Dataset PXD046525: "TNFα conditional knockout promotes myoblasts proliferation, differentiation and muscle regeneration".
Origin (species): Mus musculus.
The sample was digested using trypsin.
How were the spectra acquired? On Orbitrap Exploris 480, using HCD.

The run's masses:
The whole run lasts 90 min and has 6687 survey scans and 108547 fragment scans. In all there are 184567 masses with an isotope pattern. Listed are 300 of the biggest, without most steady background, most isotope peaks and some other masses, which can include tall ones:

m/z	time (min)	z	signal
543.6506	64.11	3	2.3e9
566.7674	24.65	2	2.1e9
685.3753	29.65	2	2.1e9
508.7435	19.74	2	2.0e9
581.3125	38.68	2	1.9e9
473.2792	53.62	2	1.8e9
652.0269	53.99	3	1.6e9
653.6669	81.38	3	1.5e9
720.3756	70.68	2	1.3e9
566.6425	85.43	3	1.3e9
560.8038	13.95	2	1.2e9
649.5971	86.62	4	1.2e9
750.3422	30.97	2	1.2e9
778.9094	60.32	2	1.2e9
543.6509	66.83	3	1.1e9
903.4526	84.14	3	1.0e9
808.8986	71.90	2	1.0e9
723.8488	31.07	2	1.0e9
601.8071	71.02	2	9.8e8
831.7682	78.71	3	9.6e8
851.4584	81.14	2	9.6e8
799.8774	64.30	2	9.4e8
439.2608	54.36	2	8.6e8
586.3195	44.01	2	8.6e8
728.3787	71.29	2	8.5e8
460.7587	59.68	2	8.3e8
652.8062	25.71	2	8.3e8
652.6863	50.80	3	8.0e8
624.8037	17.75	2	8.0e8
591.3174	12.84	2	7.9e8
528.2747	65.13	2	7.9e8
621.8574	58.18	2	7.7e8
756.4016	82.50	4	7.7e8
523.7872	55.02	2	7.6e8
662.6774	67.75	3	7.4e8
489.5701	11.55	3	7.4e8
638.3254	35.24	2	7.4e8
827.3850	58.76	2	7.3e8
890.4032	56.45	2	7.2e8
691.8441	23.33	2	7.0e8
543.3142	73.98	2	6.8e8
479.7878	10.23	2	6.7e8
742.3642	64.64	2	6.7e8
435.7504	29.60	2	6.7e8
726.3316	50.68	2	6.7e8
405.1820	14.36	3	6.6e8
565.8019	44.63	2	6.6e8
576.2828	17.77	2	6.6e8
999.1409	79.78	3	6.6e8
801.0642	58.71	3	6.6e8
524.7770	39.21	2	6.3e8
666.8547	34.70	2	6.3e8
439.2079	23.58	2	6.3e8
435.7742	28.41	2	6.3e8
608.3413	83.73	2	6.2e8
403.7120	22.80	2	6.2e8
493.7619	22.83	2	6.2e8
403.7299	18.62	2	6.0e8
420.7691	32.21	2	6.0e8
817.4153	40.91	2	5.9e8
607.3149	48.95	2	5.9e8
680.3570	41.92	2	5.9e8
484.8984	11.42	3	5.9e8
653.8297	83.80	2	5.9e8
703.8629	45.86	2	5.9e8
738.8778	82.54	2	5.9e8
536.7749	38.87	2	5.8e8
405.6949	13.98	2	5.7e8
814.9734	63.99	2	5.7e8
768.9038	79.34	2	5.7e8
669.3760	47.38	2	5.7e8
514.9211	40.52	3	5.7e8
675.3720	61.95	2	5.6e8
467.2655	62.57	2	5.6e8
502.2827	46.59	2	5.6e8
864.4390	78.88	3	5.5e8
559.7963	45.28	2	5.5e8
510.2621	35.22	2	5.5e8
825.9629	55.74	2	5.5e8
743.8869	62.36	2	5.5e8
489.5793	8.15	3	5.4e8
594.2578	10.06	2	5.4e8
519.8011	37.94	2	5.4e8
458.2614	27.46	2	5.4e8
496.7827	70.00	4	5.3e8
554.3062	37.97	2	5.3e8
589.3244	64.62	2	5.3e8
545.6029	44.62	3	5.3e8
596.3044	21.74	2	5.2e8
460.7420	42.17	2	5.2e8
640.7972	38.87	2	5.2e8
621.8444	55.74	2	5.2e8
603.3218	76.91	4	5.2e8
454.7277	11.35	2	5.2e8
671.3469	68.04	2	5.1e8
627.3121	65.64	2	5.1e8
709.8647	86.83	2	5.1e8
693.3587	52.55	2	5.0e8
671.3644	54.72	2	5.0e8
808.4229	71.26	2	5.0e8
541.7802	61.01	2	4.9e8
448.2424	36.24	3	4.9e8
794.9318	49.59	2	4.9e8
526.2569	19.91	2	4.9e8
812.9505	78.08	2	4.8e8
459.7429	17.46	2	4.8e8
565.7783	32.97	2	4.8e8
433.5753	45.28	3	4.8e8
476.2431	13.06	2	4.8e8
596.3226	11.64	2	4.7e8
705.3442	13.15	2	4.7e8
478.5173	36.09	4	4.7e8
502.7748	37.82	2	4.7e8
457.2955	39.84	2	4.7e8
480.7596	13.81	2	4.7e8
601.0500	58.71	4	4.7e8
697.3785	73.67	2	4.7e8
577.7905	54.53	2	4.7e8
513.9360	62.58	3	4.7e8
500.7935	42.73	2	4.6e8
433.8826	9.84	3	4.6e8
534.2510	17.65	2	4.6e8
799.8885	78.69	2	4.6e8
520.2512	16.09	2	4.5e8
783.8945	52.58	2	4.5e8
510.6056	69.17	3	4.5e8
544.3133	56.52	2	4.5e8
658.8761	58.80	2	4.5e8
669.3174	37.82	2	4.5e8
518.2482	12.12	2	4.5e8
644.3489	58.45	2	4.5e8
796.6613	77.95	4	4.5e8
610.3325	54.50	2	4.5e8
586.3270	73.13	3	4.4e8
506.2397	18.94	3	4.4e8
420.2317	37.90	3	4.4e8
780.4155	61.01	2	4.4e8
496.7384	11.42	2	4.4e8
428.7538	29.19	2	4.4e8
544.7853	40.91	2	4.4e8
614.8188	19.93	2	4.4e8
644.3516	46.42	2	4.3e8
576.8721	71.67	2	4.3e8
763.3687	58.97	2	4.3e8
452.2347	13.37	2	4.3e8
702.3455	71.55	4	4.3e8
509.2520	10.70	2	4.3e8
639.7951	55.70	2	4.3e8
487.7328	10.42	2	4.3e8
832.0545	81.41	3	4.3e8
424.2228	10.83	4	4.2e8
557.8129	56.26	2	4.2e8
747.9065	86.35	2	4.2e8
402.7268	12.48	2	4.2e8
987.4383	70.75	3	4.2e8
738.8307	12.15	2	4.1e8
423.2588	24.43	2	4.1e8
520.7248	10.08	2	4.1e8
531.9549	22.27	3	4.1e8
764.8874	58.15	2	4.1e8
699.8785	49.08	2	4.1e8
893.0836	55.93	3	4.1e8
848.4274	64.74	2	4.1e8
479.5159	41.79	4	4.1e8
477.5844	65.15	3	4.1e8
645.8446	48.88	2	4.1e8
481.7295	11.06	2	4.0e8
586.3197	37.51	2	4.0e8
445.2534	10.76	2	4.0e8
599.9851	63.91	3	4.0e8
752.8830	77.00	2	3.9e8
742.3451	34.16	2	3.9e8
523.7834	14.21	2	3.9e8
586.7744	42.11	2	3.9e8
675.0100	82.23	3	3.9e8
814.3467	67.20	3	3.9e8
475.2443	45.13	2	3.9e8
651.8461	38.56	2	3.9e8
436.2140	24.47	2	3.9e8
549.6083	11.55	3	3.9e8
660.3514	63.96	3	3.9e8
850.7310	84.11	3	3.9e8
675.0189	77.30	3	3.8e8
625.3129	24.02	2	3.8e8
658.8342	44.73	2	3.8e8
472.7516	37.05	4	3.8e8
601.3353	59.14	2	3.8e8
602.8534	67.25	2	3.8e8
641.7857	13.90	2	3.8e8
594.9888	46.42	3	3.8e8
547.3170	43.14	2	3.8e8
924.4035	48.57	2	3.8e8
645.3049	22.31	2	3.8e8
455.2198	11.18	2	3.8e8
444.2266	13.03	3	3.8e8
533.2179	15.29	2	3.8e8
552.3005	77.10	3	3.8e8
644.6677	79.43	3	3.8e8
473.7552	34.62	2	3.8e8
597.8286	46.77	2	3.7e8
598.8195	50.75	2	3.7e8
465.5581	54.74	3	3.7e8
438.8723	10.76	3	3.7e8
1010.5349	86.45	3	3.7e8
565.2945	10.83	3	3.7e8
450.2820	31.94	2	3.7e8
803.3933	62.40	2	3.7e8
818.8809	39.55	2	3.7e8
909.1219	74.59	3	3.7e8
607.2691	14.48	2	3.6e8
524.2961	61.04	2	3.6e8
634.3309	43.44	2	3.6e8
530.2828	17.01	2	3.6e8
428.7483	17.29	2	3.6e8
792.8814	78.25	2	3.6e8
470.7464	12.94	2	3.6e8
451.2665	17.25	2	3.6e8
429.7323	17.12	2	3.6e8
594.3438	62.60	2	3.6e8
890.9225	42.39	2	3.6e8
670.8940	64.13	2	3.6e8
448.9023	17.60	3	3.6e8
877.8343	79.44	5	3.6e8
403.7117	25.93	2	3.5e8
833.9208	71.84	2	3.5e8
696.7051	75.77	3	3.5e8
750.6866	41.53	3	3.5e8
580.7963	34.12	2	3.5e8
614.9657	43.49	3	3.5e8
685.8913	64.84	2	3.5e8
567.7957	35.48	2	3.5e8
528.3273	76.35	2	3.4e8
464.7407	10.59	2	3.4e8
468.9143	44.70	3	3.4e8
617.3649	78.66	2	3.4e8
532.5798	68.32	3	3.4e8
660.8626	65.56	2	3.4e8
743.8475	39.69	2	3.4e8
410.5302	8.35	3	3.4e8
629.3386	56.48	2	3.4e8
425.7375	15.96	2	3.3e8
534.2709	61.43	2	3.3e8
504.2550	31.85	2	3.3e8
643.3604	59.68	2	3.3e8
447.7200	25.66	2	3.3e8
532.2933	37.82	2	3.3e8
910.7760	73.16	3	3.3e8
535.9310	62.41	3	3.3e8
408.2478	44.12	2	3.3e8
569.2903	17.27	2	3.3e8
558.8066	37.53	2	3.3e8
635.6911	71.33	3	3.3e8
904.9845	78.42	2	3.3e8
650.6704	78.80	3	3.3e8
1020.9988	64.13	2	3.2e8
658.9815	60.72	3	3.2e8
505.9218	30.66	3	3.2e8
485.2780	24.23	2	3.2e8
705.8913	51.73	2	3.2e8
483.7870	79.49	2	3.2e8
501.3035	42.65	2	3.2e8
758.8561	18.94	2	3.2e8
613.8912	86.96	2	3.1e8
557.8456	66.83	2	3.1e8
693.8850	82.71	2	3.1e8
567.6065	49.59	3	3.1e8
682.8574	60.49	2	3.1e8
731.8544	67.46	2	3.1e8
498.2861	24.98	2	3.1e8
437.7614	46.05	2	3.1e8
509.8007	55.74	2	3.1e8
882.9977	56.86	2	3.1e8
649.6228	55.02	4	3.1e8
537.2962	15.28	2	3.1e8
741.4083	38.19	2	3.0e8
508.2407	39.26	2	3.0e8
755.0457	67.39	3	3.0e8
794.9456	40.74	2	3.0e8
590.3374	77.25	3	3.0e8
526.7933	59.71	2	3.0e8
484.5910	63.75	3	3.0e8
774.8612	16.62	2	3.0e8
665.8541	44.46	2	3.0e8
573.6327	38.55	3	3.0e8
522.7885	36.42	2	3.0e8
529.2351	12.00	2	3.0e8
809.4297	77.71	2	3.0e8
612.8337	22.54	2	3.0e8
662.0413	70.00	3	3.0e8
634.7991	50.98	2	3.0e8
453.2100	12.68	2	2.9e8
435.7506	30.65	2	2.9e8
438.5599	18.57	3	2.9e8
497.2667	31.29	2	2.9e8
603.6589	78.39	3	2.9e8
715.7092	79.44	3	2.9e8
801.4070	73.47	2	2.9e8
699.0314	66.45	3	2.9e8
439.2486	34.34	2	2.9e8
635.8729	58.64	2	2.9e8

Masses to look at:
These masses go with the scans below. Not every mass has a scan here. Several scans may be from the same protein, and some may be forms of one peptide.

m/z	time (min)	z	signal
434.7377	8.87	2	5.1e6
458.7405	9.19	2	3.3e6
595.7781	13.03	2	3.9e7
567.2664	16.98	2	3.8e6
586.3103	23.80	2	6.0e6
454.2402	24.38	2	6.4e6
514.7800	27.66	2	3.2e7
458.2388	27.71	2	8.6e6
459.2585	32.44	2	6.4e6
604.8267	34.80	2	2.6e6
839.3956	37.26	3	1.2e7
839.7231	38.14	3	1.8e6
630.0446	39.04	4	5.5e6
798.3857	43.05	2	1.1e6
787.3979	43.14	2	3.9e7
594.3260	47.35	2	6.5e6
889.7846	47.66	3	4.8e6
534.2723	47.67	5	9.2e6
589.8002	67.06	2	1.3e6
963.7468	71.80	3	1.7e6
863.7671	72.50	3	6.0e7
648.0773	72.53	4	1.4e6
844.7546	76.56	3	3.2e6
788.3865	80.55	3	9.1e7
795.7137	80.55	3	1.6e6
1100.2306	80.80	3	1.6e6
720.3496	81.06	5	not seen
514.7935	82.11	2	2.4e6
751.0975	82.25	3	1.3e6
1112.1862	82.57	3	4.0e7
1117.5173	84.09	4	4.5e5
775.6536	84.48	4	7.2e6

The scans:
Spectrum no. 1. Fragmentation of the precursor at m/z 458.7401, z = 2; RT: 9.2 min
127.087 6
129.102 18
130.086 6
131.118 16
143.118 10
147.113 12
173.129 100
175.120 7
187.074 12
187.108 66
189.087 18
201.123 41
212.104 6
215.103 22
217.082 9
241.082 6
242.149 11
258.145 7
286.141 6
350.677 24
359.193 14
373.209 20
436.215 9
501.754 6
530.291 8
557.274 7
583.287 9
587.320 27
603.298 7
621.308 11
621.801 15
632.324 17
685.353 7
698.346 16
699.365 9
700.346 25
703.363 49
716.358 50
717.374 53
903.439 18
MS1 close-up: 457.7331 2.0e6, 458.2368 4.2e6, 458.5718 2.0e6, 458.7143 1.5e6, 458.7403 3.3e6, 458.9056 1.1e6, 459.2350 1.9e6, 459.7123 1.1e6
Peak identities:
mz,ion
129.10,y1-H2O
130.09,y1-NH3
147.11,y1
173.13,a2
201.12,b2
530.29,y5
587.32,y6
698.35,y7-H2O
716.36,y7
Best hit: SIEGPSQAK (0.99)
From: Filamin-C (Flnc, Q8VHX6)

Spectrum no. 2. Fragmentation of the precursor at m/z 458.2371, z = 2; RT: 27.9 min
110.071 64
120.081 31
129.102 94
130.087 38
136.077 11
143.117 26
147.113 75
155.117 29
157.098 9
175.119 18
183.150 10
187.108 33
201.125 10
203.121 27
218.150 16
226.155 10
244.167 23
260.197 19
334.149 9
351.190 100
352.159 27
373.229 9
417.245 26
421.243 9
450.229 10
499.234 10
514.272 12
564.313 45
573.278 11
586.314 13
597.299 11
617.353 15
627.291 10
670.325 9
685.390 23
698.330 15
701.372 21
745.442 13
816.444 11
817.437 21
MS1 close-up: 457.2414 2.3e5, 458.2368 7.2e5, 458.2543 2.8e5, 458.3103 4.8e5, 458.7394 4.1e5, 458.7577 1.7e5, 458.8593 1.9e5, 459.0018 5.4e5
Peak identities:
mz,ion
110.07,H immonium
120.08,F immonium
129.10,y1-H2O
130.09,y1-NH3
147.11,y1
187.11,a2
201.13,y2-NH3
218.15,y2
334.15,b3-H2O
351.19,y7²⁺
352.16,b3
417.25,y5
499.23,b4
564.31,y6
627.29,b6
698.33,b7
701.37,y7
Best hit: DVHFAGAAK (0.99)
From: Filamin-C (Flnc, Q8VHX6)

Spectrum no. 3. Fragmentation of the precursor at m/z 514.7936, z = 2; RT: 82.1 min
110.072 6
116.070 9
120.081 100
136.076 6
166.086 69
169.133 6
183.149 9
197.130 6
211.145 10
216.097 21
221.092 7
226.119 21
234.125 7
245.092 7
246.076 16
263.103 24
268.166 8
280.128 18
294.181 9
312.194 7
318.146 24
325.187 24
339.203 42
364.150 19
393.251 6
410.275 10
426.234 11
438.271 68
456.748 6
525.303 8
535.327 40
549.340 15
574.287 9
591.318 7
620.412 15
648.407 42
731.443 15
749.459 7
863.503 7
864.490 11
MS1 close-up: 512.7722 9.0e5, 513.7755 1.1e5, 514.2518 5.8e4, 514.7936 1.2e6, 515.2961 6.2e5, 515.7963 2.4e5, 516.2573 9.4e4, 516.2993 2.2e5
Peak identities:
mz,ion
120.08,F immonium
166.09,y1
169.13,a2
183.15,LP-CO internal
197.13,b2
211.15,LP internal
216.10,TN internal
226.12,PQ internal
263.10,y2-NH3
280.13,y2
294.18,PIT-H2O internal
312.19,PIT internal
325.19,b3
339.20,PQL internal
364.15,y3-NH3
410.28,a4
426.23,PITN internal
438.27,b4
535.33,b5
549.34,PQLPI internal
574.29,y5-NH3
591.32,y5
620.41,a6
648.41,b6
731.44,b7-H2O
749.46,b7
863.50,b8
Best hit: VPQLPITNF (0.95)
From: Filamin-C (Flnc, Q8VHX6)

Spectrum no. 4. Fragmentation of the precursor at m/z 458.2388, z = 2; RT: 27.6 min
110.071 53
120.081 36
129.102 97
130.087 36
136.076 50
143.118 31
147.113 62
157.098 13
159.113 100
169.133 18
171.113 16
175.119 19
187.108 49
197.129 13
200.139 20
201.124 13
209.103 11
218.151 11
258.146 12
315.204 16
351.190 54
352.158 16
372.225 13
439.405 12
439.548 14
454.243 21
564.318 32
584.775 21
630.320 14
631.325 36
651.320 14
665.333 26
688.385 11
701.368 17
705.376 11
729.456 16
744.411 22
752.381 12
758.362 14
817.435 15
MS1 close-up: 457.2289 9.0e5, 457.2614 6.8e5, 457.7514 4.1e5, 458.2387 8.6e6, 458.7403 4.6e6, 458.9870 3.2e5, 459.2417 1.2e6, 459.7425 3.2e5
The same precursor as scan 2 and at about the same time. The peaks in common include that scan's b3, y1, y2, y6, y7 and y7²⁺.
Peak identities:
mz,ion
110.07,H immonium
120.08,F immonium
129.10,y1-H2O
130.09,y1-NH3
147.11,y1
187.11,a2
200.14,y2-H2O
201.12,y2-NH3
218.15,y2
351.19,y7²⁺
352.16,b3
564.32,y6
701.37,y7
Best hit: DVHFAGAAK (0.98)
From: Filamin-C (Flnc, Q8VHX6)

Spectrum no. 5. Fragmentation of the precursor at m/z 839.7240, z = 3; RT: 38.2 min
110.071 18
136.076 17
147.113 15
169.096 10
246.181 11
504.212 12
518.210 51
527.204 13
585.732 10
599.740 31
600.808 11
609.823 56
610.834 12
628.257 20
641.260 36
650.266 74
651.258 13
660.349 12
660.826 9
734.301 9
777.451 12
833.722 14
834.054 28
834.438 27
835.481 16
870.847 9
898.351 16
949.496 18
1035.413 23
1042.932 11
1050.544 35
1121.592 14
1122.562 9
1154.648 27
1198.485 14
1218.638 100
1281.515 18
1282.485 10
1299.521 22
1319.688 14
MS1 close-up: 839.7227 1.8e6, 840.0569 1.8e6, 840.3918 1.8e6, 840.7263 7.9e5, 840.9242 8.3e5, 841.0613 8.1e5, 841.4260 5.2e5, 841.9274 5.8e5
Peak identities:
mz,ion
110.07,H immonium
136.08,Y immonium
147.11,y1
169.10,PA internal
246.18,y2
518.21,b10²⁺
599.74,b11²⁺
609.82,y12²⁺
641.26,b12-H2O²⁺
650.27,b12²⁺
660.35,y13²⁺
734.30,b14²⁺
777.45,y7
833.72,p-H2O³⁺
834.05,p-NH3³⁺
870.85,b17²⁺
898.35,b9
949.50,y9
1035.41,b10
1042.93,b20-NH3²⁺
1050.54,y10
1121.59,y11
1198.49,b11
1218.64,y12
1281.52,b12-H2O
1282.49,b12-NH3
1299.52,b12
1319.69,y13
Best hit: DN(deam)GDGTHTVHYTPATDGPYTVAVK (0.80)
From: Filamin-C (Flnc, Q8VHX6), if the peptide is right

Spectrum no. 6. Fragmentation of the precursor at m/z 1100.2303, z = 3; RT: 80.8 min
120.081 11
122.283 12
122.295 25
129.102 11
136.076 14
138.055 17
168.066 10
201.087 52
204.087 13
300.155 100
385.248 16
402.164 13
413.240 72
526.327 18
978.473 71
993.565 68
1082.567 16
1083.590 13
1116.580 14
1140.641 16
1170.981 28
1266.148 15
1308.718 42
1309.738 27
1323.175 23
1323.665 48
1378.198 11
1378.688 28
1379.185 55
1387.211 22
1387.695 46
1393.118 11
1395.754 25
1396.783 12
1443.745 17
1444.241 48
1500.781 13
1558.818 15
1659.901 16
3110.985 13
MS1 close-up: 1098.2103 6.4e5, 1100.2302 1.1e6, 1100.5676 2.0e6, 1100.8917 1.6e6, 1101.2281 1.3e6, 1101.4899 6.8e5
Peak identities:
mz,ion
120.08,F immonium
129.10,y1-H2O
136.08,Y immonium
201.09,b2
300.16,b3
385.25,a4
413.24,b4
526.33,b5
993.57,y9
1140.64,y10
1308.72,y12
1395.75,y13
1558.82,y14
Best hit: AEVLIQNNADGTYHITYSPAFPGTYTITIK (0.90)
From: Filamin-C (Flnc, Q8VHX6)

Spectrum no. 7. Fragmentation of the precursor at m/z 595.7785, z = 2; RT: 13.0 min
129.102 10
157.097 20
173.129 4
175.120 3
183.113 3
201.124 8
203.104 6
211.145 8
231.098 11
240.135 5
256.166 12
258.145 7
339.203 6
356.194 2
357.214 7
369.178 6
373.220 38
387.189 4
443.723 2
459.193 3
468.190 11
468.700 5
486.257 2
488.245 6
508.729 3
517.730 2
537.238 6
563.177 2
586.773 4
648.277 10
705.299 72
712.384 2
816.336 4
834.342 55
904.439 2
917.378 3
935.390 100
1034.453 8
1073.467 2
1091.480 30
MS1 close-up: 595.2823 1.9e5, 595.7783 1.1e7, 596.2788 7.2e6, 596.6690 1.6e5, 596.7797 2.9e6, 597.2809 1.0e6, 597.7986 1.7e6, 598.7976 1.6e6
Peak identities:
mz,ion
129.10,a2
157.10,b2
173.13,VT-CO internal
175.12,y1
183.11,VT-H2O internal
201.12,VT internal
203.10,TE-CO internal
231.10,TE internal
240.14,GVT-H2O internal
256.17,b3
258.15,GVT internal
339.20,b4-H2O
356.19,y3-NH3
357.21,b4
373.22,y3
387.19,GVTE internal
459.19,y8-H2O²⁺
486.26,b5
488.25,y4
508.73,y9-H2O²⁺
517.73,y9²⁺
537.24,y10-H2O²⁺
586.77,p-H2O²⁺
648.28,y5
705.30,y6
816.34,y7-H2O
834.34,y7
917.38,y8-H2O
935.39,y8
1034.45,y9
1073.47,y10-H2O
1091.48,y10
Best hit: VGVTEGC(cam)DPTR (0.99)
From: Filamin-C (Flnc, Q8VHX6)

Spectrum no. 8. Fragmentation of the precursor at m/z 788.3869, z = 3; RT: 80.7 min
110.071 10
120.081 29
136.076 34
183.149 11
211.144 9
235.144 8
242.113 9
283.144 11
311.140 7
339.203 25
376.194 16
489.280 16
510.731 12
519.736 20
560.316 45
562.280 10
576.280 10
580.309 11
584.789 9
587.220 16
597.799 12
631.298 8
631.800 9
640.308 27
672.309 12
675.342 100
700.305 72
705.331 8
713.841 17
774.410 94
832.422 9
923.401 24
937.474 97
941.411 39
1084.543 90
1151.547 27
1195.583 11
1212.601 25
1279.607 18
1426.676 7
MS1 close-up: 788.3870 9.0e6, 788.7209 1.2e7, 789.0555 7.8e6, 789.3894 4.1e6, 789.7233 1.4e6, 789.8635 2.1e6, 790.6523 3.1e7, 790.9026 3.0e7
Peak identities:
mz,ion
110.07,H immonium
120.08,F immonium
136.08,Y immonium
183.15,IP-CO internal
211.14,IP internal
242.11,PGS internal
283.14,FY-CO internal
311.14,FY internal
339.20,PLQ internal
376.19,y3
489.28,y4
510.73,b10-H2O²⁺
519.74,b10²⁺
560.32,y5
576.28,b11²⁺
580.31,PGSPLQ internal
587.22,b5
597.80,y10-H2O²⁺
631.30,b12-H2O²⁺
631.80,b12-NH3²⁺
640.31,b12²⁺
672.31,a6
675.34,y6
700.31,b6
705.33,b13-NH3²⁺
713.84,b13²⁺
774.41,y7
832.42,y15²⁺
923.40,b9-H2O
937.47,y8
941.41,b9
1084.54,y9
1151.55,b11
1195.58,y10-NH3
1212.60,y10
1279.61,b12
1426.68,b13
Best hit: YDGNHIPGSPLQFYVDAINSR (0.99)
From: Filamin-C (Flnc, Q8VHX6)

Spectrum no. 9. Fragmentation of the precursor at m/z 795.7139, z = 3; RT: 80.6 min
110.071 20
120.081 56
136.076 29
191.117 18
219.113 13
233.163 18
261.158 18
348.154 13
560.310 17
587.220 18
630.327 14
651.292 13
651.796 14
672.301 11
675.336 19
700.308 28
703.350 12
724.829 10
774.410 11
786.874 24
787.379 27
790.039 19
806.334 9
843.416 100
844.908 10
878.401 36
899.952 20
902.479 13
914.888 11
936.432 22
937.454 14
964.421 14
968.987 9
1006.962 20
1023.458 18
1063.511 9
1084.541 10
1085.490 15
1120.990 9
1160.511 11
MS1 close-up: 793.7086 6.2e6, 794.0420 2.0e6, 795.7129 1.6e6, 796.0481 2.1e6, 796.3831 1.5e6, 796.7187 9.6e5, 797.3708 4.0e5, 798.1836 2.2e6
Peak identities: nothing assigned
Best hit: unknown

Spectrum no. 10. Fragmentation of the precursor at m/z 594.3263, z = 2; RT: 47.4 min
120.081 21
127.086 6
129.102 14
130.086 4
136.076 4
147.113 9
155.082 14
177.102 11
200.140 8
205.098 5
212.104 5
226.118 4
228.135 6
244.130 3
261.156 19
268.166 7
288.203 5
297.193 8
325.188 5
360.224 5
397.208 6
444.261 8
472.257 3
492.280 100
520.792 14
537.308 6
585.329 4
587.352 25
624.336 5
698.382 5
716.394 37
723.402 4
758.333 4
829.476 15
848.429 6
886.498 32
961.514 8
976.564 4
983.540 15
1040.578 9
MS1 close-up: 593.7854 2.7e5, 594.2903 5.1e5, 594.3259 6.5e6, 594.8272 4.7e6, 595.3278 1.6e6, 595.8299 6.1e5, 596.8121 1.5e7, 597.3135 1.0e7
Peak identities:
mz,ion
120.08,F immonium
127.09,GP-CO internal
129.10,y1-H2O
130.09,y1-NH3
147.11,y1
155.08,GP internal
177.10,a2
205.10,b2
212.10,GPG internal
228.14,GGL internal
244.13,y2-NH3
261.16,y2
268.17,PGL internal
325.19,GPGL internal
360.22,y3
397.21,PGLE internal
444.26,a5
472.26,b5
492.28,y10²⁺
520.79,y11²⁺
587.35,y6
698.38,y7-H2O
716.39,y7
829.48,y8
886.50,y9
983.54,y10
1040.58,y11
Best hit: FGPGLEGGLVNK (0.99)
From: Filamin-C (Flnc, Q8VHX6)

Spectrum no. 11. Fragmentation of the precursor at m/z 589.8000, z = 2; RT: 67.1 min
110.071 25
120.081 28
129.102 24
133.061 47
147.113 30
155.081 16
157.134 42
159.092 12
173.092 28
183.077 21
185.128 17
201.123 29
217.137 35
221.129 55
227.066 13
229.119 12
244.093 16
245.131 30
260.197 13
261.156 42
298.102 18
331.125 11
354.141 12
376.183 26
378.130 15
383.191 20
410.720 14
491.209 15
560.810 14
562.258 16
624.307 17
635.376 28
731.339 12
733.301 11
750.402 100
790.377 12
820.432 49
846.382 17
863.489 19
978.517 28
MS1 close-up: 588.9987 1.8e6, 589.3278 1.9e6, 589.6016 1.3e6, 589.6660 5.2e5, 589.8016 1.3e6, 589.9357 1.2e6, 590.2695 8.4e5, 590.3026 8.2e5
Peak identities:
mz,ion
120.08,F immonium
129.10,y1-H2O
147.11,y1
173.09,a2
183.08,b2-H2O
260.20,y2
298.10,b3-H2O
378.13,DFD internal
635.38,y5
750.40,y6
863.49,y7
978.52,y8
Best hit: EADIDFDIIK (0.99)
From: Filamin-C (Flnc, Q8VHX6)

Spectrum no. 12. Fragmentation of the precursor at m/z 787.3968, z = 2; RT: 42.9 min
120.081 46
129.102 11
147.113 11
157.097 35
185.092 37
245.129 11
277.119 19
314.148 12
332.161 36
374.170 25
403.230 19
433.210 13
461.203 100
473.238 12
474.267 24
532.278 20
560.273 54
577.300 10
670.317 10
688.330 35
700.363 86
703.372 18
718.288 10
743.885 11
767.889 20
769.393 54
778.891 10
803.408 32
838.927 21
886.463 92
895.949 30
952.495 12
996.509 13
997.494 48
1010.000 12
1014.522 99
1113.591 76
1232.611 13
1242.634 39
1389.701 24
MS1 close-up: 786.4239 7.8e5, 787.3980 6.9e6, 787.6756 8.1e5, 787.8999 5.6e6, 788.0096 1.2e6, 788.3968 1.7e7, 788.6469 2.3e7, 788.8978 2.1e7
Peak identities:
mz,ion
120.08,F immonium
129.10,y1-H2O
147.11,y1
157.10,a2
185.09,b2
245.13,PF internal
277.12,FE internal
314.15,b3-H2O
332.16,b3
374.17,PFE internal
403.23,y4
433.21,a4
461.20,b4
473.24,PFEV internal
474.27,y5
532.28,a5
560.27,b5
670.32,b6-H2O
688.33,b6
700.36,y7
743.89,y14²⁺
769.39,b7-H2O
778.89,p-NH3²⁺
886.46,y9
996.51,y10-H2O
997.49,y10-NH3
1014.52,y10
1113.59,y11
1242.63,y12
1389.70,y13
Best hit: SPFEVQVSPEAGAQK (0.99)
From: Filamin-C (Flnc, Q8VHX6)

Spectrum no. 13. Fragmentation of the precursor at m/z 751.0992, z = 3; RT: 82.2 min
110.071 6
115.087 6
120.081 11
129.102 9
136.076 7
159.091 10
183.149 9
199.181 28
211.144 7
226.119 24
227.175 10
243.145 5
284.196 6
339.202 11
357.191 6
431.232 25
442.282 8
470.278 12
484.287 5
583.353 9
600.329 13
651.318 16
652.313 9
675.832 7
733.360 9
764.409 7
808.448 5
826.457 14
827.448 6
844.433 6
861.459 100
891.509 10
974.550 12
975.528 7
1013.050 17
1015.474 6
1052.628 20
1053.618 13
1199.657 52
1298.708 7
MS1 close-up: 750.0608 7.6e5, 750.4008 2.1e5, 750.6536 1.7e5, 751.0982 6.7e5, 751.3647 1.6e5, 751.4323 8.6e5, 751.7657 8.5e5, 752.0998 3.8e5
Peak identities:
mz,ion
120.08,F immonium
159.09,W immonium
183.15,LP-CO internal
199.18,a2
211.14,LP internal
226.12,PQ internal
227.18,b2
243.15,NK internal
284.20,b3
339.20,PQL internal
357.19,LGW internal
431.23,y7²⁺
442.28,a4
470.28,b4
484.29,IQNK internal
583.35,b5
600.33,y10²⁺
651.32,y5
764.41,y6
808.45,b7-NH3
826.46,y14-NH3²⁺
844.43,y7-NH3
861.46,y7
891.51,y15²⁺
974.55,y8
975.53,y16-H2O²⁺
1013.05,y17²⁺
1052.63,b9
1199.66,y10
1298.71,y11
Best hit: LLGWIQNKVPQLPITNFNR (0.99)
From: Filamin-C (Flnc, Q8VHX6)

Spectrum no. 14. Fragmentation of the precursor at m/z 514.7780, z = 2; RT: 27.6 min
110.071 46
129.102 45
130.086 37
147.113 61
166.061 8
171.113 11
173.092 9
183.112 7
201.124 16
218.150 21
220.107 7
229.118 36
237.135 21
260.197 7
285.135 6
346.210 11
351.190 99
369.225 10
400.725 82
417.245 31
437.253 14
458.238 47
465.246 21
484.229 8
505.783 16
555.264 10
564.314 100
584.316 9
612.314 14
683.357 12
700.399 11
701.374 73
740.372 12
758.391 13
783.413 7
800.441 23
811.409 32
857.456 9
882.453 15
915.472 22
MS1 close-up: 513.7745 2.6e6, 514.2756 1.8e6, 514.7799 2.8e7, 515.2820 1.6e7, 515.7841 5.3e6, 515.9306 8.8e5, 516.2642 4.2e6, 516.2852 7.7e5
Compared with scan 4, this peptide measures about 113.08 Da heavier. Shared peaks include that scan's y1, y2, y6, y7 and y7²⁺. Shifted by that mass: scan 4's b3 to 465.25 (b4 here).
Peak identities:
mz,ion
110.07,H immonium
129.10,y1-H2O
130.09,y1-NH3
147.11,y1
201.12,a2
218.15,y2
229.12,b2
237.14,VH internal
285.14,HF internal
346.21,y4
351.19,y7²⁺
400.73,y8²⁺
417.25,y5
437.25,a4
458.24,y9²⁺
465.25,b4
564.31,y6
584.32,a5
612.31,b5
683.36,b6
701.37,y7
740.37,b7
783.41,y8-NH3
800.44,y8
811.41,b8
882.45,b9
915.47,y9
Best hit: LDVHFAGAAK (0.90)
From: Filamin-C (Flnc, Q8VHX6)

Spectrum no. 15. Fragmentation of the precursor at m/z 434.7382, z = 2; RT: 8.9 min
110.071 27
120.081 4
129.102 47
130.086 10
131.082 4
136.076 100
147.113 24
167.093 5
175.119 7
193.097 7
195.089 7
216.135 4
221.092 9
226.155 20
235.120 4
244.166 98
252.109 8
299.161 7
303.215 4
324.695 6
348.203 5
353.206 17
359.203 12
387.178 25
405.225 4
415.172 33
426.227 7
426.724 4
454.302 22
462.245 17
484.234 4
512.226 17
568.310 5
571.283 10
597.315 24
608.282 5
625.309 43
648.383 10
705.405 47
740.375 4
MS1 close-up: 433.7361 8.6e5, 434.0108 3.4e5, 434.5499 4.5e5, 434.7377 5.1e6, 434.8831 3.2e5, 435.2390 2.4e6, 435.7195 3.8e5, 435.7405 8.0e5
Peak identities:
mz,ion
110.07,H immonium
129.10,y1-H2O
130.09,y1-NH3
136.08,Y immonium
147.11,y1
167.09,GH-CO internal
193.10,a2
195.09,GH internal
221.09,b2
226.16,y2-H2O
235.12,HP internal
244.17,y2
252.11,GGH internal
324.70,y6²⁺
348.20,HPI internal
353.21,y7²⁺
387.18,a4
405.23,GHPI internal
415.17,b4
426.23,p-NH3²⁺
454.30,y4
484.23,a5
512.23,b5
597.32,a6
625.31,b6
648.38,y6
705.41,y7
Best hit: YGGHPIPK (0.99)
From: Filamin-C (Flnc, Q8VHX6)

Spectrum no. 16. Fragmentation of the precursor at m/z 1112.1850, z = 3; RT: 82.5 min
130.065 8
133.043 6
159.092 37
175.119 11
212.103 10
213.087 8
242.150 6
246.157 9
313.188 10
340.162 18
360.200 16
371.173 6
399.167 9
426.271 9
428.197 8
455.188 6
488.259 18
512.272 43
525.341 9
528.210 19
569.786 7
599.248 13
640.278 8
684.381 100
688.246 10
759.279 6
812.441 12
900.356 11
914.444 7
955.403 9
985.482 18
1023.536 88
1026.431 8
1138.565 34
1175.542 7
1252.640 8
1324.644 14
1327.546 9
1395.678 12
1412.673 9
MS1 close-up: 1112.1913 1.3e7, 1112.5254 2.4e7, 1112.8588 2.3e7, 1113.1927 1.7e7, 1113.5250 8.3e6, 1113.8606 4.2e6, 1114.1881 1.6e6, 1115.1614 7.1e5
Peak identities:
mz,ion
133.04,C(cam) immonium
159.09,W immonium
175.12,y1
212.10,PN internal
213.09,PD internal
242.15,b3
246.16,y2
313.19,b4
340.16,PNQ internal
360.20,y3
371.17,LC(cam)P internal
399.17,PDW internal
426.27,b5
428.20,PGLC(cam) internal
455.19,DPNQ internal
488.26,y4
512.27,y9²⁺
525.34,b6
528.21,PDWE internal
569.79,y10²⁺
599.25,PDWEA internal
640.28,PGLC(cam)PD internal
684.38,y6
812.44,y7
914.44,b9
985.48,b10
1023.54,y9
1138.57,y10
1175.54,y20²⁺
1252.64,b13
1324.64,y11
1395.68,y12
1412.67,b14
Best hit: ALGALVDNC(cam)APGLC(cam)PDWEAWDPNQPVQNAR (0.99)
From: Filamin-C (Flnc, Q8VHX6)

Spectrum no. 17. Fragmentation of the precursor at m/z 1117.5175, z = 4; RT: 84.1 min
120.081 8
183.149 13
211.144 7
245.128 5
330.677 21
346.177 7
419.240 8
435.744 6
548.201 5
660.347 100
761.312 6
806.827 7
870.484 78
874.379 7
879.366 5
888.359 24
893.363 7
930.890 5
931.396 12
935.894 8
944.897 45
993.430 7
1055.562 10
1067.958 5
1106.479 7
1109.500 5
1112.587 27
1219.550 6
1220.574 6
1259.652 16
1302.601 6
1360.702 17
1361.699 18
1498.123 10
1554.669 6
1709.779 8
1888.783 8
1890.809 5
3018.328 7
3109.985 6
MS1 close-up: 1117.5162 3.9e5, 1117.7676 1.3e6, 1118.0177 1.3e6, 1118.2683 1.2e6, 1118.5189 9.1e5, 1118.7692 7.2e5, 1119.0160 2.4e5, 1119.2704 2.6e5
Peak identities:
mz,ion
120.08,F immonium
183.15,IP-CO internal
211.14,IP internal
245.13,y4-NH3²⁺
330.68,y6²⁺
346.18,PFT internal
419.24,y3
435.74,y8²⁺
548.20,PGDYD internal
660.35,y6
806.83,b14²⁺
870.48,y8
888.36,b15²⁺
935.89,b16-H2O²⁺
944.90,b16²⁺
993.43,b17²⁺
1055.56,y10
1112.59,y11
1259.65,y12
1360.70,y13
1361.70,y13 isotope
1888.78,b16
Best hit: MSC(cam)KDNKDGSC(cam)TVEYIPFTPGDYDVNITFGGQPIPGSPFR (0.90)
From: Filamin-C (Flnc, Q8VHX6)

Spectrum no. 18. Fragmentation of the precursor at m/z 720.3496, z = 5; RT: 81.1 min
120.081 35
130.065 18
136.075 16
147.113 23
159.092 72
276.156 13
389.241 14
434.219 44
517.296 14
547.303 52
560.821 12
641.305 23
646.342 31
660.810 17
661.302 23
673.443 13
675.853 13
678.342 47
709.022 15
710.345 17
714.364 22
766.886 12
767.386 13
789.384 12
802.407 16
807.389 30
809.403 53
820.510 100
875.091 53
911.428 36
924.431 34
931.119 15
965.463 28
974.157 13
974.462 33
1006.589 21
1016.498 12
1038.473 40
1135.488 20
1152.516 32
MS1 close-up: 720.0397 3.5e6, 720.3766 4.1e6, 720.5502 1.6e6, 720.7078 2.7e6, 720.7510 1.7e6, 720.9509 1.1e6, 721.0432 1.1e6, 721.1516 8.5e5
Peak identities:
mz,ion
120.08,F immonium
434.22,y3
547.30,y4
641.31,b6
660.81,b12²⁺
678.34,y5
710.35,b13²⁺
766.89,b14²⁺
767.39,b14²⁺ isotope
789.38,y6-H2O
802.41,b15²⁺
807.39,y6
875.09,b24³⁺
911.43,b17²⁺
931.12,b26³⁺
1016.50,b19²⁺
Best hit: FGGEHIPNSPFHVLACDPLPHVEEPAEMLQMR (0.90)
From: Filamin-C (Flnc, Q8VHX6)

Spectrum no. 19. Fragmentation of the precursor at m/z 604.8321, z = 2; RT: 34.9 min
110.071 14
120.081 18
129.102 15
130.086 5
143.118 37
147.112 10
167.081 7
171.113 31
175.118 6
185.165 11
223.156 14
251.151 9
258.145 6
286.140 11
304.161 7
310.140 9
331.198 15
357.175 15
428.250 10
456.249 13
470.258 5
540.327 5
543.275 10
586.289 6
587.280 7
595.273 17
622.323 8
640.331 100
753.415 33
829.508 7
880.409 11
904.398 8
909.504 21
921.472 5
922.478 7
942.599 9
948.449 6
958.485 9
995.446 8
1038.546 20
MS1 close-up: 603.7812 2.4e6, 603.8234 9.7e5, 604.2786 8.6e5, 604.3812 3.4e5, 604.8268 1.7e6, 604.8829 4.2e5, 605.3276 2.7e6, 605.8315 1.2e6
Peak identities:
mz,ion
129.10,y1-H2O
130.09,y1-NH3
143.12,a2
147.11,y1
171.11,b2
286.14,VEG internal
310.14,PPD internal
331.20,y3
357.18,b4
428.25,a5
456.25,b5
543.28,y5
622.32,y6-H2O
640.33,y6
753.42,y7
909.50,y9
1038.55,y10
Best hit: AVEGVLPPDPSK (0.99)
From: Filamin-C (Flnc, Q8VHX6)

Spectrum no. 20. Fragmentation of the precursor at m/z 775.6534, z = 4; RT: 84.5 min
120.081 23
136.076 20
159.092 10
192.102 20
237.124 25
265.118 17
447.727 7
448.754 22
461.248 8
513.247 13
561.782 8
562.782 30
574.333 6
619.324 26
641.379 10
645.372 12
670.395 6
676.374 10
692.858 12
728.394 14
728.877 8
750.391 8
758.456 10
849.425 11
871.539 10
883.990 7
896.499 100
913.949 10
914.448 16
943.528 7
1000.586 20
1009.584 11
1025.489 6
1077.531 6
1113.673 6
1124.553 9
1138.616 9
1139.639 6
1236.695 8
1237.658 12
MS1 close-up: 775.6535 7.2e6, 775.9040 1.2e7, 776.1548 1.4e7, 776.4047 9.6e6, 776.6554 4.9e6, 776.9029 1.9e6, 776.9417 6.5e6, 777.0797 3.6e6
Peak identities:
mz,ion
120.08,F immonium
136.08,Y immonium
237.12,a2
265.12,b2
448.75,y8²⁺
641.38,y5
896.50,y8
1009.58,y9
1138.62,y10
Best hit: YTPPGAGHYTIMVLFANQEIPASPFHIK (0.60)
From: Filamin-C (Flnc, Q8VHX6), if the peptide is right

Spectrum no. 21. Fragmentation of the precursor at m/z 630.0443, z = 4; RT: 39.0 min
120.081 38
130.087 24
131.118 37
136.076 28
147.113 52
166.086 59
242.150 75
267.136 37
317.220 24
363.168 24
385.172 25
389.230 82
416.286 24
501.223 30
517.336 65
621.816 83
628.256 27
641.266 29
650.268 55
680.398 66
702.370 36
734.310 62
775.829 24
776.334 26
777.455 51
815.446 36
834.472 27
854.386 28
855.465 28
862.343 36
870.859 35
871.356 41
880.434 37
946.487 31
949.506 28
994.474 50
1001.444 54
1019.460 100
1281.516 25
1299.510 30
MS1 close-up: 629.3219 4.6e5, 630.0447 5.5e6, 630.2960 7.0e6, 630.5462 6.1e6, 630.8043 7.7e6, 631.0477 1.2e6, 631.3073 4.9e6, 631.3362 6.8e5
Peak identities:
mz,ion
130.09,y1-NH3
136.08,Y immonium
147.11,y1
317.22,y3
385.17,PATD internal
389.23,y7²⁺
416.29,y4
517.34,y5
641.27,b12-H2O²⁺
650.27,b12²⁺
680.40,y6
734.31,b14²⁺
775.83,b15-H2O²⁺
776.33,b15-H2O²⁺ isotope
777.46,y7
834.47,y8
862.34,b17-NH3²⁺
870.86,b17²⁺
871.36,b17²⁺ isotope
949.51,y9
1281.52,b12-H2O
Best hit: DN(deam)GDGTHTVHYTPATDGPYTVAVK (0.80)
From: Filamin-C (Flnc, Q8VHX6), if the peptide is right

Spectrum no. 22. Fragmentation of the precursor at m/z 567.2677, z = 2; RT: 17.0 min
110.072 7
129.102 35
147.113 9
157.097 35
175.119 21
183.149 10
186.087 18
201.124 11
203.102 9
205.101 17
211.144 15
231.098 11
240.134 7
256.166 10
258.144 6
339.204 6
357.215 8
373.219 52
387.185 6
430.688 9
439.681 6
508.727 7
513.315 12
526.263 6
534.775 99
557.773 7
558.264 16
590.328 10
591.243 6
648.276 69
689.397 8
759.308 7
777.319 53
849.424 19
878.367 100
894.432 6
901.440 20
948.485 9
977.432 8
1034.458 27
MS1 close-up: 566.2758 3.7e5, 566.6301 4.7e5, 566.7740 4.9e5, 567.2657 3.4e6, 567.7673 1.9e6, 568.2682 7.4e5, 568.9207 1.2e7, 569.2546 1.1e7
Against scan 7, the neutral mass is about 57.02 Da lighter. The peaks in common include scan 7's b2, b3, b4, y1 and y3. Shifted by that mass: scan 7's y6 to 648.28, y7 to 777.32, y8 to 878.37, y9 to 977.43, y10 to 1034.46.
Peak identities:
mz,ion
129.10,a2
157.10,b2
175.12,y1
201.12,VT internal
203.10,TE-CO internal
231.10,TE internal
240.13,GVT-H2O internal
256.17,b3
258.14,GVT internal
339.20,b4-H2O
357.22,b4
373.22,y3
387.19,GVTE internal
508.73,y10-H2O²⁺
558.26,p-H2O²⁺
648.28,y6
759.31,y7-H2O
777.32,y7
878.37,y8
977.43,y9
1034.46,y10
Best hit: VGVTEGCDPTR (0.99)
From: Filamin-C (Flnc, Q8VHX6)

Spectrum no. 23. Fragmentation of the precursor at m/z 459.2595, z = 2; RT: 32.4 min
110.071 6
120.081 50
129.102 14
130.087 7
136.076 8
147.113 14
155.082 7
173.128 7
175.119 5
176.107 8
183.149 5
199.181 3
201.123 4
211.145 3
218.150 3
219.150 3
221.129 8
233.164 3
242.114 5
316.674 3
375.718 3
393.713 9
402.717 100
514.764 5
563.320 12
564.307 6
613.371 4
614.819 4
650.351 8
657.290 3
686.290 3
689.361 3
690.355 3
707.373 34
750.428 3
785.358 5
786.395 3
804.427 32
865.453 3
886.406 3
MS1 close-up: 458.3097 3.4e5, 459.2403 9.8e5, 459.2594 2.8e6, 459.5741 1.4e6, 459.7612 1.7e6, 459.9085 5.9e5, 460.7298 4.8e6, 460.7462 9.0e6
Peak identities:
mz,ion
120.08,F immonium
129.10,y1-H2O
130.09,y1-NH3
147.11,y1
155.08,PG internal
183.15,a2
201.12,y2-NH3
211.15,b2
218.15,y2
242.11,PGS internal
316.67,y6-H2O²⁺
393.71,y8-H2O²⁺
402.72,y8²⁺
563.32,y5
650.35,y6
689.36,y7-H2O
707.37,y7
804.43,y8
Best hit: IPGSPFTAK (0.99)
From: Filamin-C (Flnc, Q8VHX6) (or a close relative)

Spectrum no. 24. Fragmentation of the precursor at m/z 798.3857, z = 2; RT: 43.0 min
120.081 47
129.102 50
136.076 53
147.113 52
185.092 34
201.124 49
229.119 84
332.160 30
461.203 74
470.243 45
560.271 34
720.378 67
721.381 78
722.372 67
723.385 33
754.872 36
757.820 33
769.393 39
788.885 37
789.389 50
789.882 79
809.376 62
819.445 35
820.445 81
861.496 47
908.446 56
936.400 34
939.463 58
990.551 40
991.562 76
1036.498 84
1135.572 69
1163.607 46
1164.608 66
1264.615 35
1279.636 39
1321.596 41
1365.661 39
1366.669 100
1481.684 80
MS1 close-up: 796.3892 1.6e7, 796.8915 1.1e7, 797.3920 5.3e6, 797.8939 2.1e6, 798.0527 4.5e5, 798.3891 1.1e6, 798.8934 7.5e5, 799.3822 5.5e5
Relative to scan 12, this peptide measures about 21.98 Da heavier. The peaks in common include scan 12's b2, b3, b4, b5 and y1. Moved by the same mass, divided by the ion's charge: that scan's y9 to 908.45, y10 to 1036.50, y11 to 1135.57, y12 to 1264.62, y14²⁺ to 754.87.
Peak identities:
mz,ion
120.08,F immonium
129.10,y1-H2O
147.11,y1
185.09,b2
332.16,b3
461.20,b4
560.27,b5
754.87,y14²⁺
769.39,b7-H2O
789.39,p-H2O²⁺
789.88,p-NH3²⁺
809.38,y8
908.45,y9
1036.50,y10
1135.57,y11
1264.62,y12
1321.60,b13
Best hit: SPFEVQVSPEAGAQK plus a sodium ion in place of a proton (+21.982 Da), site not determined (0.90)
From: Filamin-C (Flnc, Q8VHX6)

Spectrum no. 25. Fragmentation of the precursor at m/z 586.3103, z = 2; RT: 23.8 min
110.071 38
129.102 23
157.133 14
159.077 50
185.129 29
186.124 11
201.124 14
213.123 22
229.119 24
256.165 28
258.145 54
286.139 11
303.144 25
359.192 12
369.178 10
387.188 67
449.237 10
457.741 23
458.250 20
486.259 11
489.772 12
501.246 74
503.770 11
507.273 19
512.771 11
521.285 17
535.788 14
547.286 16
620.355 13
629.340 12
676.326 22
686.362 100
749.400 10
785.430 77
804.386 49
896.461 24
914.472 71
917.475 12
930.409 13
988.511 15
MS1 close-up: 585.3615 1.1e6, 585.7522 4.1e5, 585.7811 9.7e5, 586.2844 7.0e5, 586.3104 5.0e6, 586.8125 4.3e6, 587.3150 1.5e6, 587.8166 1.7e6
Peak identities:
mz,ion
110.07,H immonium
159.08,b2
186.12,GK internal
201.12,VE-CO internal
229.12,VE internal
258.15,b3
286.14,GVE internal
303.14,y2
359.19,a4
369.18,b4-H2O
387.19,b4
457.74,y8²⁺
486.26,b5
501.25,y4
503.77,b10²⁺
507.27,y9²⁺
535.79,y10²⁺
629.34,y5
686.36,y6
785.43,y7
896.46,y8-H2O
914.47,y8
Best hit: TGVEVGKPTHF (0.99)
From: Filamin-C (Flnc, Q8VHX6)

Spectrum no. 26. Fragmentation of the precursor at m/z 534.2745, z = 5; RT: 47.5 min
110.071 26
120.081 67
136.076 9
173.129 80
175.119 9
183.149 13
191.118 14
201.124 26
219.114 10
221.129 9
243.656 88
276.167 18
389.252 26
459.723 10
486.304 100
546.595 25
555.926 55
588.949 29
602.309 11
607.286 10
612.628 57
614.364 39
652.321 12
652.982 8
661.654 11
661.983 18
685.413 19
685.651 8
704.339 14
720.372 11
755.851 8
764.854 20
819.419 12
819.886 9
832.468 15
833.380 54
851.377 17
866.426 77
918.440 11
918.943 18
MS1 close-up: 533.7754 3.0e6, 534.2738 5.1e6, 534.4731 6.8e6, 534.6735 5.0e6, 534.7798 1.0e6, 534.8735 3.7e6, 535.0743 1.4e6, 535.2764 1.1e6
Peak identities:
mz,ion
110.07,H immonium
120.08,F immonium
136.08,Y immonium
173.13,TV-CO internal
175.12,y1
191.12,AF-CO internal
201.12,TV internal
219.11,AF internal
243.66,y4²⁺
276.17,y2
389.25,y3
486.30,y4
555.93,b14³⁺
588.95,b15³⁺
612.63,b16³⁺
614.36,y6
661.65,b17³⁺
661.98,b17³⁺ isotope
704.34,b19³⁺
755.85,b13-H2O²⁺
764.85,b13²⁺
832.47,y8
833.38,b14²⁺
918.44,b16²⁺
918.94,b16²⁺ isotope
Best hit: C(cam)TYRPVMEGPHTVHVAFAGAPITR (0.90)
From: Filamin-C (Flnc, Q8VHX6)

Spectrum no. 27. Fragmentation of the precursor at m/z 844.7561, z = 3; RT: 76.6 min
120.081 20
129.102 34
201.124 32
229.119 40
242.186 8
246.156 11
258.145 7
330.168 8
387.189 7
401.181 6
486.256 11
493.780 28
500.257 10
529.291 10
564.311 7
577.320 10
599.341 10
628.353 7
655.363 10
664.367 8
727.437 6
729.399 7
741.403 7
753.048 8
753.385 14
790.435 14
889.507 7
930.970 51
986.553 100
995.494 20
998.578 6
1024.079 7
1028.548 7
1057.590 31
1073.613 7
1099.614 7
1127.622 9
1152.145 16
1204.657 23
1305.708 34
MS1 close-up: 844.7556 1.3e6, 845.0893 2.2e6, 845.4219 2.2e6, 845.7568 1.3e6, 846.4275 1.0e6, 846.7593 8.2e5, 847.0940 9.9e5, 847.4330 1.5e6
Peak identities:
mz,ion
120.08,F immonium
246.16,y2
753.05,y21³⁺
753.39,y21³⁺ isotope
930.97,y17²⁺
995.49,y18²⁺
Best hit: AFGPGLEPTGCIVDRPAEFTIDAR (0.60)
From: Filamin-C (Flnc, Q8VHX6), if the peptide is right

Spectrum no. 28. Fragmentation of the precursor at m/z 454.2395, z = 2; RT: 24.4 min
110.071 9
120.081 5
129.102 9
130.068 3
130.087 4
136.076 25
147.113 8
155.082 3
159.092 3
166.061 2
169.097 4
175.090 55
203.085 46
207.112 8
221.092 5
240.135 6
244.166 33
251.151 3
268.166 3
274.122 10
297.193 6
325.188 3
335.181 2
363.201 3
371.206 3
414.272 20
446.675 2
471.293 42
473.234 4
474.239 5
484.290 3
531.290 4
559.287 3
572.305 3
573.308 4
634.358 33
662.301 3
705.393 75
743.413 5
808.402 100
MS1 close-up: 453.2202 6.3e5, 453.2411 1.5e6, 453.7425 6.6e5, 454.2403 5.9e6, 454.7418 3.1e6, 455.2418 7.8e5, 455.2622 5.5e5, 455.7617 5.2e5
Peak identities:
mz,ion
129.10,y1-H2O
130.09,y1-NH3
136.08,Y immonium
147.11,y1
155.08,GP internal
175.09,a2
203.09,b2
221.09,YG internal
268.17,PGL internal
274.12,b3
325.19,GPGL internal
414.27,y4
471.29,y5
634.36,y6
705.39,y7
808.40,y8
Best hit: VCAYGPGLK (0.99)
From: Filamin-C (Flnc, Q8VHX6)

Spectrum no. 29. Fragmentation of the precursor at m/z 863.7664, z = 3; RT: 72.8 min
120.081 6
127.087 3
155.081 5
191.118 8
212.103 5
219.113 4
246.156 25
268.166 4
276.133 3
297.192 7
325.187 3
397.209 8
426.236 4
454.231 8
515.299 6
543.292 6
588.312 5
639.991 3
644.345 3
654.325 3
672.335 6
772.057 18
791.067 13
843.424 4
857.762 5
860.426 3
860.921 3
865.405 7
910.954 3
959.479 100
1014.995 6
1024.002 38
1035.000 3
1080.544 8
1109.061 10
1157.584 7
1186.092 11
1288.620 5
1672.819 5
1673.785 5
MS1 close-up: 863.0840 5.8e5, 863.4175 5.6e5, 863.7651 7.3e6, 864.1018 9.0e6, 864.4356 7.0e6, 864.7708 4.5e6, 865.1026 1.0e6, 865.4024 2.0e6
Peak identities:
mz,ion
120.08,F immonium
127.09,GP-CO internal
155.08,GP internal
191.12,a2
212.10,GPG internal
219.11,b2
246.16,y2
268.17,PGL internal
276.13,b3
325.19,GPGL internal
397.21,PGLE internal
515.30,a6
543.29,b6
588.31,y10²⁺
644.35,a7
654.33,b7-H2O
672.34,b7
772.06,y21³⁺
791.07,y22³⁺
857.76,p-H2O³⁺
860.43,y15²⁺
860.92,b17-H2O²⁺
910.95,y16²⁺
959.48,y17²⁺
1015.00,y18-H2O²⁺
1024.00,y18²⁺
1080.54,y19²⁺
1109.06,y20²⁺
1157.58,y21²⁺
1186.09,y22²⁺
Best hit: AFGPGLEPTGC(cam)IVDRPAEFTIDAR (0.90)
From: Filamin-C (Flnc, Q8VHX6)

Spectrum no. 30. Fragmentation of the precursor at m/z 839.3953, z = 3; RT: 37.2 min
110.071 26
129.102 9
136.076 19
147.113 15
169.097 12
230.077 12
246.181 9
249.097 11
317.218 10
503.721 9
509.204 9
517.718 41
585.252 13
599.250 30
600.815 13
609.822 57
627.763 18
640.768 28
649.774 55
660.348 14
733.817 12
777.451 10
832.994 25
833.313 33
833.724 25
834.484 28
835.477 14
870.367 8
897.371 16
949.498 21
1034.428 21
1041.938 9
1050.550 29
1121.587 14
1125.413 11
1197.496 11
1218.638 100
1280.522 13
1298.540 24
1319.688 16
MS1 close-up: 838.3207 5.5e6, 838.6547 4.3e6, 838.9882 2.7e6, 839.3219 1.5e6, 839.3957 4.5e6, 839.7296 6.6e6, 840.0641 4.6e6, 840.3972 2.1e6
Peak identities:
mz,ion
110.07,H immonium
129.10,y1-H2O
136.08,Y immonium
147.11,y1
169.10,PA internal
230.08,b2
246.18,y2
317.22,y3
509.20,b10-NH3²⁺
517.72,b10²⁺
599.25,b11²⁺
600.82,y12-H2O²⁺
609.82,y12²⁺
640.77,b12-H2O²⁺
649.77,b12²⁺
660.35,y13²⁺
733.82,b14²⁺
777.45,y7
833.72,p-NH3³⁺
870.37,b17²⁺
897.37,b9
949.50,y9
1034.43,b10
1041.94,b20-H2O²⁺
1050.55,y10
1121.59,y11
1197.50,b11
1218.64,y12
1280.52,b12-H2O
1298.54,b12
1319.69,y13
Best hit: DNGDGTHTVHYTPATDGPYTVAVK (0.99)
From: Filamin-C (Flnc, Q8VHX6)

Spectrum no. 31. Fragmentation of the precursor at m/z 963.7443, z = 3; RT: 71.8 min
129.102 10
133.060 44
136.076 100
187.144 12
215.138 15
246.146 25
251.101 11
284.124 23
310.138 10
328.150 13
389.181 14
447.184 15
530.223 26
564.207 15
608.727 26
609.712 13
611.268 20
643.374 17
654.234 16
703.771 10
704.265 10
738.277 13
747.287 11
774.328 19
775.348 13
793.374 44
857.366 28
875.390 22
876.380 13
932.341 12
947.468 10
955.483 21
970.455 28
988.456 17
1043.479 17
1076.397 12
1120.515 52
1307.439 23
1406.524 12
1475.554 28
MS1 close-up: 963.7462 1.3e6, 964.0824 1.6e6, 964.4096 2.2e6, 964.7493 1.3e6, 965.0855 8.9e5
Peak identities:
mz,ion
133.06,y1
136.08,Y immonium
215.14,a2
246.15,y2
251.10,SY internal
284.12,EPG internal
310.14,PTE-H2O internal
328.15,PTE internal
447.18,PGEY internal
611.27,PTEPGE internal
775.35,y7-H2O
793.37,y7
932.34,b8
1076.40,b10
1120.52,y10
1406.52,b13
1475.55,b14-H2O
Best hit: IEC(cam)QDNGDGSC(cam)AVSYLPTEPGEYTIN (0.90)
From: Filamin-C (Flnc, Q8VHX6)

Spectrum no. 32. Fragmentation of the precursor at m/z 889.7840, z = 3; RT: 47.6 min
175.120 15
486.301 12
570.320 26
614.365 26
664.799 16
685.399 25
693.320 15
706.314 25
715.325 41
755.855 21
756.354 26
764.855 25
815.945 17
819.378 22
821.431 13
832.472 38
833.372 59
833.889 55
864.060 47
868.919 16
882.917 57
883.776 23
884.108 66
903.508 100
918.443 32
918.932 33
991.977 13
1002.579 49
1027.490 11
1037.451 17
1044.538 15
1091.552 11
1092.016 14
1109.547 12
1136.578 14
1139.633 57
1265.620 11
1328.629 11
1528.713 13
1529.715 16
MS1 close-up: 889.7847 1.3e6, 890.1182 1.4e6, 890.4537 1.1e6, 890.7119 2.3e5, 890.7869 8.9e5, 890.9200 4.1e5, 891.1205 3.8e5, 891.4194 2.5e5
The same neutral mass as scan 26, at another charge and at about the same time. Recurring here: scan 26's b13²⁺, b14²⁺, b16²⁺, y1, y4, y6 and y8.
Peak identities:
mz,ion
175.12,y1
486.30,y4
570.32,y11²⁺
614.37,y6
664.80,b11²⁺
685.40,y7
706.31,b12-H2O²⁺
715.33,b12²⁺
755.86,b13-H2O²⁺
756.35,b13-NH3²⁺
764.86,b13²⁺
815.95,y16²⁺
832.47,y8
833.37,b14²⁺
882.92,b15²⁺
883.78,p-H2O³⁺
884.11,p-NH3³⁺
903.51,y9
918.44,b16²⁺
991.98,b17²⁺
1002.58,y10
1027.49,b18²⁺
1037.45,b8
1139.63,y11
1528.71,b13
1529.72,b13 isotope
Best hit: C(cam)TYRPVMEGPHTVHVAFAGAPITR (0.90)
From: Filamin-C (Flnc, Q8VHX6)

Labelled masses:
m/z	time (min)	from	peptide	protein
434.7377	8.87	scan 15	YGGHPIPK	Flnc
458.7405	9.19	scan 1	SIEGPSQAK	Flnc
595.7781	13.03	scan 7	VGVTEGC(cam)DPTR	Flnc
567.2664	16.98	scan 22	VGVTEGCDPTR	Flnc
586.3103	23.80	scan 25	TGVEVGKPTHF	Flnc
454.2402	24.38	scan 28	VCAYGPGLK	Flnc
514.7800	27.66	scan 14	LDVHFAGAAK	Flnc
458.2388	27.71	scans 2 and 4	DVHFAGAAK	Flnc
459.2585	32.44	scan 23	IPGSPFTAK	Flnc (or a close relative)
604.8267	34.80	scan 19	AVEGVLPPDPSK	Flnc
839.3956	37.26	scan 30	DNGDGTHTVHYTPATDGPYTVAVK	Flnc
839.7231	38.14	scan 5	DN(deam)GDGTHTVHYTPATDGPYTVAVK (uncertain)	Flnc, if the peptide is right
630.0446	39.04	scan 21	DN(deam)GDGTHTVHYTPATDGPYTVAVK (uncertain)	Flnc, if the peptide is right
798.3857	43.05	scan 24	SPFEVQVSPEAGAQK with a sodium ion in place of a proton (+21.982 Da) (unlocalised)	Flnc
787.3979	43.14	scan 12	SPFEVQVSPEAGAQK	Flnc
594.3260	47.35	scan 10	FGPGLEGGLVNK	Flnc
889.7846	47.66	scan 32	C(cam)TYRPVMEGPHTVHVAFAGAPITR	Flnc
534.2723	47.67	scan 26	C(cam)TYRPVMEGPHTVHVAFAGAPITR	Flnc
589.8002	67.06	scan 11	EADIDFDIIK	Flnc
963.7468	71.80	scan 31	IEC(cam)QDNGDGSC(cam)AVSYLPTEPGEYTIN	Flnc
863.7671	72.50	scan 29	AFGPGLEPTGC(cam)IVDRPAEFTIDAR	Flnc
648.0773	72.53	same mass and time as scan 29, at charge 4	AFGPGLEPTGC(cam)IVDRPAEFTIDAR	Flnc
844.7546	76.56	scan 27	AFGPGLEPTGCIVDRPAEFTIDAR (uncertain)	Flnc, if the peptide is right
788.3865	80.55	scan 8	YDGNHIPGSPLQFYVDAINSR	Flnc
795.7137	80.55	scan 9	not assigned	-
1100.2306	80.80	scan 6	AEVLIQNNADGTYHITYSPAFPGTYTITIK	Flnc
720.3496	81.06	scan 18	FGGEHIPNSPFHVLACDPLPHVEEPAEMLQMR	Flnc
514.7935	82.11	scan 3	VPQLPITNF	Flnc
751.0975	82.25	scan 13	LLGWIQNKVPQLPITNFNR	Flnc
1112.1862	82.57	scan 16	ALGALVDNC(cam)APGLC(cam)PDWEAWDPNQPVQNAR	Flnc
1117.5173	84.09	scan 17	MSC(cam)KDNKDGSC(cam)TVEYIPFTPGDYDVNITFGGQPIPGSPFR	Flnc
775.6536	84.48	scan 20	YTPPGAGHYTIMVLFANQEIPASPFHIK (uncertain)	Flnc, if the peptide is right

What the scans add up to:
- Scans 1, 2, 3, 4, 6, 7, 8, 10, 11, 12, 13, 14, 15, 16, 17, 18, 19, 22, 23, 24, 25, 26, 28, 29, 30, 31 and 32: 23 peptides of Filamin-C (Flnc, Q8VHX6). These scans cover residues 166-184, 191-220, 439-462, 560-574, 608-616, 673-696, 815-824, 881-891, 903-912, 1054-1074, 1108-1133, 1201-1238, 1343-1353, 1357-1368, 1396-1435, 1496-1519, 1721-1752, 1841-1861 and 1938-1946 of its 2726 residues. 1 of the peptides could also come from a close relative. Scans 5, 20, 21 and 27 may belong here too.